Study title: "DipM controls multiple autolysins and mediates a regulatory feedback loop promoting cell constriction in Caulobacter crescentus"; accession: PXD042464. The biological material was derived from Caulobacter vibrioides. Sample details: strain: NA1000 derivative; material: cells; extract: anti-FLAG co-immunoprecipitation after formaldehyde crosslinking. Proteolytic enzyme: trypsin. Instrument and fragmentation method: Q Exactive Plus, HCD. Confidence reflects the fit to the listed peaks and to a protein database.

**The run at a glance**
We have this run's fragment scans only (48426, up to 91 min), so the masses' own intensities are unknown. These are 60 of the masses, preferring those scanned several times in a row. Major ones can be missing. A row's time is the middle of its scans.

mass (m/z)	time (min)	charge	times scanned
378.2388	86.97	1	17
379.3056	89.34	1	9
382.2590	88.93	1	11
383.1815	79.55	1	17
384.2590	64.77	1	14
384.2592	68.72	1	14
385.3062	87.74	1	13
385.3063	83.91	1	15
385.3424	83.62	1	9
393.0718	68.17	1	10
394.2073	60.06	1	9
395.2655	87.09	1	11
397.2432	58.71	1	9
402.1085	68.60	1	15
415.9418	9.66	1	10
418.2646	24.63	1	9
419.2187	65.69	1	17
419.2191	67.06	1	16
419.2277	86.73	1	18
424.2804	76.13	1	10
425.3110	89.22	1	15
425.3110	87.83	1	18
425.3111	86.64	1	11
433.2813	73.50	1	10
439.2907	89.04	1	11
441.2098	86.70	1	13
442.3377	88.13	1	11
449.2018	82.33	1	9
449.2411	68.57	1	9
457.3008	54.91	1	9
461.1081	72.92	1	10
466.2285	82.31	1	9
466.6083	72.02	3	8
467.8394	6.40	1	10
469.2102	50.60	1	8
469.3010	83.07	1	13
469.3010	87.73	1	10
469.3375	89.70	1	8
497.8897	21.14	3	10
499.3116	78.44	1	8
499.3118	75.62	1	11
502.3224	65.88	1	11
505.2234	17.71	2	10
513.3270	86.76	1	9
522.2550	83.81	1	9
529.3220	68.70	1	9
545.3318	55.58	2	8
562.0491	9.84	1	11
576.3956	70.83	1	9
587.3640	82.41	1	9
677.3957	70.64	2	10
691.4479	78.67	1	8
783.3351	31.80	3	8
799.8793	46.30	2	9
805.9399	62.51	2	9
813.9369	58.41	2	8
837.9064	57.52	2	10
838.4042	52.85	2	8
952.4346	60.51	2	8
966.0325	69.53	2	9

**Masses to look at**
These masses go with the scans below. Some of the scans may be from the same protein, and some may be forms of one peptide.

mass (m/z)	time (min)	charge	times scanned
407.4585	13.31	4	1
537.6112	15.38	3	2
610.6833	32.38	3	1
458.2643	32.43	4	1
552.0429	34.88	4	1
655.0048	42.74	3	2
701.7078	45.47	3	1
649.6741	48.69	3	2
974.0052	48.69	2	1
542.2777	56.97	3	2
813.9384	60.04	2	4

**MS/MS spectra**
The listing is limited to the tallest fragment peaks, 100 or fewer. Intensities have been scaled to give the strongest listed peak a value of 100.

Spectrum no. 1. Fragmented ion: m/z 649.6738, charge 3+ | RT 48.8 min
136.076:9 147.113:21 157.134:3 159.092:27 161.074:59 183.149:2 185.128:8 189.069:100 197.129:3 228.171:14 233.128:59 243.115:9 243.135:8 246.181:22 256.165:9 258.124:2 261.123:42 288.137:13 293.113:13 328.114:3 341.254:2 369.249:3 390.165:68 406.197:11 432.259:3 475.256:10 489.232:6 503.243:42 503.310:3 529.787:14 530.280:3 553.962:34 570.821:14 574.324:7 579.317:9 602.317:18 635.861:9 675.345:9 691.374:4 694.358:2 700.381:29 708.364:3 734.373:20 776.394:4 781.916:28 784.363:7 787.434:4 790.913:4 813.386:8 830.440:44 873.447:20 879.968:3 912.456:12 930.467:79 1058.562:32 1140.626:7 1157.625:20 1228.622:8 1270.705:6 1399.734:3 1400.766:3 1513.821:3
Best candidate: GMVPYEIVKGPTGDAWVK (near certain, 99%)
Protein: Chaperone protein DnaK (dnaK, P20442)
Fragment annotation: 147.113 = y1, 246.181 = y2, 432.259 = y3, 675.345 = y6, 776.394 = y7, 873.447 = y8, 930.467 = y9, 1058.562 = y10, 529.787 = y10 2+, 1157.625 = y11, 579.317 = y11 2+, 1270.705 = y12, 635.861 = y12 2+, 700.381 = y13 2+, 781.916 = y14 2+, 830.440 = y15 2+, 553.962 = y15 3+, 879.968 = y16 2+, 189.069 = b2, 288.137 = b3, 228.171 = y2-H2O, 912.456 = y9-H2O, 691.374 = y13-H2O 2+, 161.074 = a2, 197.129 = int(VP), 233.128 = int(PY-CO), 243.135 = int(EI), 258.124 = int(AW), 261.123 = int(PY), 293.113 = int(YE), 341.254 = int(IVK), 390.165 = int(PYE), 406.197 = int(YEI), 489.232 = int(VPYE), 602.317 = int(PYEIV), 136.076 = imm Y, 159.092 = imm W

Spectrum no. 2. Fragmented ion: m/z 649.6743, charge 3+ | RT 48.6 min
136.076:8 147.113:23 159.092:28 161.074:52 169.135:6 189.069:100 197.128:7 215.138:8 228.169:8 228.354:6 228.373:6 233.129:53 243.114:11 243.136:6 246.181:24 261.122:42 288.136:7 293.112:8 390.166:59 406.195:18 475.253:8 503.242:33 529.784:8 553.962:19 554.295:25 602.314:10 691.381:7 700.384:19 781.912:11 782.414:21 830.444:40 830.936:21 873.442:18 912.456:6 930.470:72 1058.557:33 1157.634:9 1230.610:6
The same precursor as scan 1 and at about the same time. Recurring here: that scan's y9, y10, y10 2+, y11, y13 2+, y14 2+, y15 2+ and y15 3+.
Best candidate: GMVPYEIVKGPTGDAWVK (near certain, 99%)
Protein: Chaperone protein DnaK (dnaK, P20442)
Fragment annotation: 147.113 = y1, 246.181 = y2, 873.442 = y8, 930.470 = y9, 1058.557 = y10, 529.784 = y10 2+, 1157.634 = y11, 700.384 = y13 2+, 781.912 = y14 2+, 830.444 = y15 2+, 553.962 = y15 3+, 189.069 = b2, 288.136 = b3, 228.169 = y2-H2O, 912.456 = y9-H2O, 691.381 = y13-H2O 2+, 161.074 = a2, 169.135 = int(VP-CO), 197.128 = int(VP), 233.129 = int(PY-CO), 261.122 = int(PY), 293.112 = int(YE), 390.166 = int(PYE), 406.195 = int(YEI), 602.314 = int(PYEIV), 136.076 = imm Y, 159.092 = imm W, 554.295 = y15 3+ M+1

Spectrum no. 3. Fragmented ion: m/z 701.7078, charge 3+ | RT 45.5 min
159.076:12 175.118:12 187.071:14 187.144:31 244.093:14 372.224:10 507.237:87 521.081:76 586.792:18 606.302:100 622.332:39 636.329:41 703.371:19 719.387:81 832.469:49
Best candidate: DAGLKKSDIDEVILVGGMSR (very likely, 90%)
Protein: Chaperone protein DnaK (dnaK, P20442)
Fragment annotation: 175.118 = y1, 507.237 = y5, 606.302 = y6, 719.387 = y7, 832.469 = y8, 187.071 = b2, 244.093 = b3, 586.792 = b11 2+, 636.329 = b12 2+, 159.076 = a2

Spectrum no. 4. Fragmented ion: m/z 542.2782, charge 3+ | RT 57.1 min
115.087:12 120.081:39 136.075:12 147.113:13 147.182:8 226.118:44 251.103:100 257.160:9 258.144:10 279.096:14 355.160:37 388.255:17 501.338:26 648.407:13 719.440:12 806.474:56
Best candidate: DYSPQEVSAFILQK (near certain, 99%)
Protein: Chaperone protein DnaK (dnaK, P20442)
Fragment annotation: 147.113 = y1, 388.255 = y3, 501.338 = y4, 648.407 = y5, 719.440 = y6, 806.474 = y7, 279.096 = b2, 257.160 = y2-H2O, 258.144 = y2-NH3, 251.103 = a2, 226.118 = int(PQ), 355.160 = int(PQE), 120.081 = imm F, 136.075 = imm Y

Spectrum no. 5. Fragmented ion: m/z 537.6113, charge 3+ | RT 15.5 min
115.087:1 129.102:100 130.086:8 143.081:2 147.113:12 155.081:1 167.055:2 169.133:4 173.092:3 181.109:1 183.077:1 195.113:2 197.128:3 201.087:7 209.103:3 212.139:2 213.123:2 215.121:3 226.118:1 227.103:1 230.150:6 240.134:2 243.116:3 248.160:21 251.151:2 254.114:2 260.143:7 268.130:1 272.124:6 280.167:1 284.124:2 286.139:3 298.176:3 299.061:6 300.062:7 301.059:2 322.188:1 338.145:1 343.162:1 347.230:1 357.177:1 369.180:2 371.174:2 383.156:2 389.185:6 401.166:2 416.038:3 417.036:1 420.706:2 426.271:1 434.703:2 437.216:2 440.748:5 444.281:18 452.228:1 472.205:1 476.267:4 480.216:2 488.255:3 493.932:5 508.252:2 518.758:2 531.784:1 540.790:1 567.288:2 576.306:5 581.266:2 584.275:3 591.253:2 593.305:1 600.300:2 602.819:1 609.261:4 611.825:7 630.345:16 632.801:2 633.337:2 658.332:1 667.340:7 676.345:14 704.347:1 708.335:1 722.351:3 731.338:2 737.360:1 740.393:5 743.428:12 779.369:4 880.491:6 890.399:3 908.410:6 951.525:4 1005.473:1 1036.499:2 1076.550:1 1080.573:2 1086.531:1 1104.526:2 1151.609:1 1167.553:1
Best candidate: MKEAAEAHLGEPVTK (near certain, 99%)
Protein: Chaperone protein DnaK (dnaK, P20442)
Fragment annotation: 147.113 = y1, 248.160 = y2, 347.230 = y3, 444.281 = y4, 630.345 = y6, 743.428 = y7, 880.491 = y8, 440.748 = y8 2+, 951.525 = y9, 476.267 = y9 2+, 1080.573 = y10, 540.790 = y10 2+, 1151.609 = y11, 576.306 = y11 2+, 611.825 = y12 2+, 676.345 = y13 2+, 740.393 = y14 2+, 493.932 = y14 3+, 260.143 = b2, 389.185 = b3, 731.338 = b7, 434.703 = b8 2+, 1167.553 = b11, 584.275 = b11 2+, 632.801 = b12 2+, 129.102 = y1-H2O, 130.086 = y1-NH3, 230.150 = y2-H2O, 426.271 = y4-H2O, 531.784 = y10-H2O 2+, 602.819 = y12-H2O 2+, 667.340 = y13-H2O 2+, 243.116 = b2-NH3, 371.174 = b3-H2O, 115.087 = int(AA-CO), 143.081 = int(AA), 169.133 = int(PV-CO), 173.092 = int(EA-CO), 181.109 = int(AH-CO), 183.077 = int(EA-H2O), 197.128 = int(PV), 201.087 = int(EA), 209.103 = int(AH), 227.103 = int(EP), 251.151 = int(HL), 254.114 = int(EAA-H2O), 272.124 = int(EAA), 280.167 = int(PVT-H2O), 284.124 = int(GEP), 298.176 = int(PVT), 322.188 = int(AHL), 338.145 = int(EAH), 343.162 = int(AAEA), 401.166 = int(EAAE), 437.216 = int(HLGE)

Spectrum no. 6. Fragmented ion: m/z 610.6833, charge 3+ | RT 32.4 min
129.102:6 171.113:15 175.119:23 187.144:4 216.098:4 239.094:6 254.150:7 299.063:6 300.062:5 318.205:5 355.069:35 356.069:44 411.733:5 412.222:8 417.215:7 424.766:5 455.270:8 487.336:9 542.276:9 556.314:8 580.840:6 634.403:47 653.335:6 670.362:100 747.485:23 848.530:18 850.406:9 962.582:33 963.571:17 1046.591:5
Best candidate: RQAVTNPTNTLFAIKR (near certain, 99%)
Protein: Chaperone protein DnaK (dnaK, P20442)
Fragment annotation: 175.119 = y1, 487.336 = y4, 634.403 = y5, 747.485 = y6, 848.530 = y7, 424.766 = y7 2+, 962.582 = y8, 580.840 = y10 2+, 455.270 = b4, 556.314 = b5, 670.362 = b6, 542.276 = b10 2+, 1046.591 = y9-NH3, 653.335 = b6-NH3, 171.113 = int(AV), 216.098 = int(TN)

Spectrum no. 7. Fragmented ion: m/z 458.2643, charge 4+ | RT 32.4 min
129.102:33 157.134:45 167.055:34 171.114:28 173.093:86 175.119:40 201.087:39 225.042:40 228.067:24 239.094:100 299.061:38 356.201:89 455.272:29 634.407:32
Same neutral mass as scan 6, at another charge and at about the same time. The peaks in common include scan 6's b4, y1 and y5.
Best candidate: RQAVTNPTNTLFAIKR (very likely, 90%)
Protein: Chaperone protein DnaK (dnaK, P20442)
Fragment annotation: 175.119 = y1, 634.407 = y5, 356.201 = b3, 455.272 = b4

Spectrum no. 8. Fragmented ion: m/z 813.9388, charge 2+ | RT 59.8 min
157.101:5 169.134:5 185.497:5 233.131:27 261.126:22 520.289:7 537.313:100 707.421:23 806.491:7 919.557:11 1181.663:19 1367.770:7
Best candidate: M(+15.99)LGQFDLVGIPPAPR (very likely, 90%)
Protein: Chaperone protein DnaK (dnaK, P20442)
Fragment annotation: 537.313 = y5, 707.421 = y7, 806.491 = y8, 919.557 = y9, 1181.663 = y11, 261.126 = b2, 520.289 = y5-NH3, 233.131 = a2

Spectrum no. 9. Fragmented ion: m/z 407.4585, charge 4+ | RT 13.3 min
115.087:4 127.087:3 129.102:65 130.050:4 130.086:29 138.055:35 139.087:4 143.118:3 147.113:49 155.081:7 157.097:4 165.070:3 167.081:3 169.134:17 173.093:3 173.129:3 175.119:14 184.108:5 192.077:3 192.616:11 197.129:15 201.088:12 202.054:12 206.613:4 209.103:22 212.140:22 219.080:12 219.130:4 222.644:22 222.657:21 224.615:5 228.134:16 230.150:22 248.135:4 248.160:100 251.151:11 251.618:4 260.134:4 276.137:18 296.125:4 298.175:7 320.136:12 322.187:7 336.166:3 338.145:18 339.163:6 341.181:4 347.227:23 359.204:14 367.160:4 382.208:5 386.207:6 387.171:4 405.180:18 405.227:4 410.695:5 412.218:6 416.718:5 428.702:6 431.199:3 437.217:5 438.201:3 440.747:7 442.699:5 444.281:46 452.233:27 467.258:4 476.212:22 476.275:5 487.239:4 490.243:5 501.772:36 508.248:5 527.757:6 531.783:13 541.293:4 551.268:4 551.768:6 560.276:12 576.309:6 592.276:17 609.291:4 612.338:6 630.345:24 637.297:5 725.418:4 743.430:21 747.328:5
Relative to scan 5, the neutral mass is about 15.99 Da heavier. The peaks in common include that scan's y1, y2, y3, y4, y6, y7, y8 2+ and y11 2+. Moved by the same mass, divided by the ion's charge: that scan's b2 to 276.137, b3 to 405.180, b7 to 747.328, b8 2+ to 442.699, b11 2+ to 592.276.
Best candidate: M(+15.99)KEAAEAHLGEPVTK (near certain, 99%)
Protein: Chaperone protein DnaK (dnaK, P20442)
Fragment annotation: 147.113 = y1, 248.160 = y2, 347.227 = y3, 444.281 = y4, 222.644 = y4 2+, 630.345 = y6, 743.430 = y7, 440.747 = y8 2+, 576.309 = y11 2+, 276.137 = b2, 405.180 = b3, 476.212 = b4, 747.328 = b7, 442.699 = b8 2+, 527.757 = b10 2+, 592.276 = b11 2+, 129.102 = y1-H2O, 130.086 = y1-NH3, 230.150 = y2-H2O, 612.338 = y6-H2O, 725.418 = y7-H2O, 467.258 = y9-H2O 2+, 531.783 = y10-H2O 2+, 212.140 = b2-CH4SO, 341.181 = b3-CH4SO, 387.171 = b3-H2O, 412.218 = b4-CH4SO, 490.243 = b9-H2O 2+, 169.134 = int(PV-CO), 173.093 = int(EA-CO), 197.129 = int(PV), 201.088 = int(EA), 209.103 = int(AH), 251.151 = int(HL), 298.175 = int(PVT), 320.136 = int(EAH-H2O), 322.187 = int(AHL), 338.145 = int(EAH), 437.217 = int(HLGE)

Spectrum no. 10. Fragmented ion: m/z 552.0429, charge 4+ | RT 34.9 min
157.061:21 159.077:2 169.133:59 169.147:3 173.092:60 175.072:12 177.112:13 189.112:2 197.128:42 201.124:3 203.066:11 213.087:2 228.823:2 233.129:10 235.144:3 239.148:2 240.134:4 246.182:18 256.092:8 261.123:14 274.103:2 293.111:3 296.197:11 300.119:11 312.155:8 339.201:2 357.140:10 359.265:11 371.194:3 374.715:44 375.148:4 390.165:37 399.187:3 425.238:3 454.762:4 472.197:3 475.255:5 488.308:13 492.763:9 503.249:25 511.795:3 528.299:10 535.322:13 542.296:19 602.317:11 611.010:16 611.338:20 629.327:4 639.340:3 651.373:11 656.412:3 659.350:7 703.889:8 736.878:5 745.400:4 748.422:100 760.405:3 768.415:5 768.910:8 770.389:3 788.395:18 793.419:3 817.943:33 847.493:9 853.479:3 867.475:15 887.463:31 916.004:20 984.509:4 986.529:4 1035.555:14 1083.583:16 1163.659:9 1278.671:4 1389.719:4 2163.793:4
Best candidate: TASDPVVEKDKGMVPYEIVK (near certain, 99%)
Protein: Chaperone protein DnaK (dnaK, P20442)
Fragment annotation: 246.182 = y2, 359.265 = y3, 488.308 = y4, 651.373 = y5, 748.422 = y6, 374.715 = y6 2+, 847.493 = y7, 1035.555 = y9, 1163.659 = y10, 1278.671 = y11, 703.889 = y12 2+, 768.415 = y13 2+, 817.943 = y14 2+, 867.475 = y15 2+, 916.004 = y16 2+, 611.010 = y16 3+, 173.092 = b2, 375.148 = b4, 357.140 = b4-H2O, 159.077 = int(AS), 169.133 = int(PV-CO), 175.072 = int(SD-CO), 197.128 = int(PV), 203.066 = int(SD), 213.087 = int(DP), 233.129 = int(PY-CO), 256.092 = int(ASD-H2O), 261.123 = int(PY), 274.103 = int(ASD), 293.111 = int(YE), 296.197 = int(PVV), 300.119 = int(SDP), 312.155 = int(DPV), 390.165 = int(PYE), 399.187 = int(SDPV), 425.238 = int(PVVE), 503.249 = int(PYEI), 602.317 = int(PYEIV), 768.910 = y13 2+ M+1

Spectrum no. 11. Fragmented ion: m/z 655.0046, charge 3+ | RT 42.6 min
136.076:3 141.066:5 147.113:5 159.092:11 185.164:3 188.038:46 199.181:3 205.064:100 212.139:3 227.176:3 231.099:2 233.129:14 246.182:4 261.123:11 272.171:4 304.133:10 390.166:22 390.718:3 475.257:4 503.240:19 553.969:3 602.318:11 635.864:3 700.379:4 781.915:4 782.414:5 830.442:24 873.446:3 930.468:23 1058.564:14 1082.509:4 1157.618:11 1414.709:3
Relative to scan 2, the neutral mass is about 15.99 Da heavier. Recurring here: scan 2's y1, y2, y8, y9, y10, y13 2+, y14 2+ and y15 2+. Shifted by that mass: that scan's b2 to 205.064, b3 to 304.133.
Best candidate: GM(+15.99)VPYEIVKGPTGDAWVK (near certain, 99%)
Protein: Chaperone protein DnaK (dnaK, P20442)
Fragment annotation: 147.113 = y1, 246.182 = y2, 873.446 = y8, 930.468 = y9, 1058.564 = y10, 635.864 = y12 2+, 700.379 = y13 2+, 781.915 = y14 2+, 830.442 = y15 2+, 205.064 = b2, 304.133 = b3, 141.066 = b2-CH4SO, 233.129 = int(PY-CO), 261.123 = int(PY), 390.166 = int(PYE), 602.318 = int(PYEIV), 136.076 = imm Y, 159.092 = imm W, 782.414 = y14 2+ M+1

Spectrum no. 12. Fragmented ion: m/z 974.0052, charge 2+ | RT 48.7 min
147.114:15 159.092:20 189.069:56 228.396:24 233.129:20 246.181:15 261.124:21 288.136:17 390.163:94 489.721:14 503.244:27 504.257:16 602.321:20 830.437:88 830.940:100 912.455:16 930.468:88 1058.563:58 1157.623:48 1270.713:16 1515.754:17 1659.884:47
The same neutral mass as scan 1, in a different charge state and at about the same time. The peaks in common include scan 1's b3, y1, y2, y9, y10, y11, y12 and y15 2+.
Best candidate: GMVPYEIVKGPTGDAWVK (near certain, 99%)
Protein: Chaperone protein DnaK (dnaK, P20442)
Fragment annotation: 147.114 = y1, 246.181 = y2, 930.468 = y9, 1058.563 = y10, 1157.623 = y11, 1270.713 = y12, 1659.884 = y15, 830.437 = y15 2+, 189.069 = b2, 288.136 = b3, 1515.754 = b15, 912.455 = y9-H2O, 233.129 = int(PY-CO), 261.124 = int(PY), 390.163 = int(PYE), 602.321 = int(PYEIV), 159.092 = imm W, 830.940 = y15 2+ M+1

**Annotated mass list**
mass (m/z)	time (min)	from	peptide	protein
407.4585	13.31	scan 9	M(+15.99)KEAAEAHLGEPVTK	dnaK
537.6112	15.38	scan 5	MKEAAEAHLGEPVTK	dnaK
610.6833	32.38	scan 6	RQAVTNPTNTLFAIKR	dnaK
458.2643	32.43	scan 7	RQAVTNPTNTLFAIKR	dnaK
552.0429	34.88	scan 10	TASDPVVEKDKGMVPYEIVK	dnaK
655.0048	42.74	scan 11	GM(+15.99)VPYEIVKGPTGDAWVK	dnaK
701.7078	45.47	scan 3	DAGLKKSDIDEVILVGGMSR	dnaK
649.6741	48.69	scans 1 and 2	GMVPYEIVKGPTGDAWVK	dnaK
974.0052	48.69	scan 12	GMVPYEIVKGPTGDAWVK	dnaK
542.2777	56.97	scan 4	DYSPQEVSAFILQK	dnaK
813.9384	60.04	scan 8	M(+15.99)LGQFDLVGIPPAPR	dnaK

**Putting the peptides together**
- Scans 1, 2, 3, 4, 5, 6, 7, 8, 9, 10, 11 and 12: 7 peptides of Chaperone protein DnaK (dnaK, P20442). These scans cover residues 56-71, 76-104, 109-137, 321-340 and 448-462 of its 631 residues.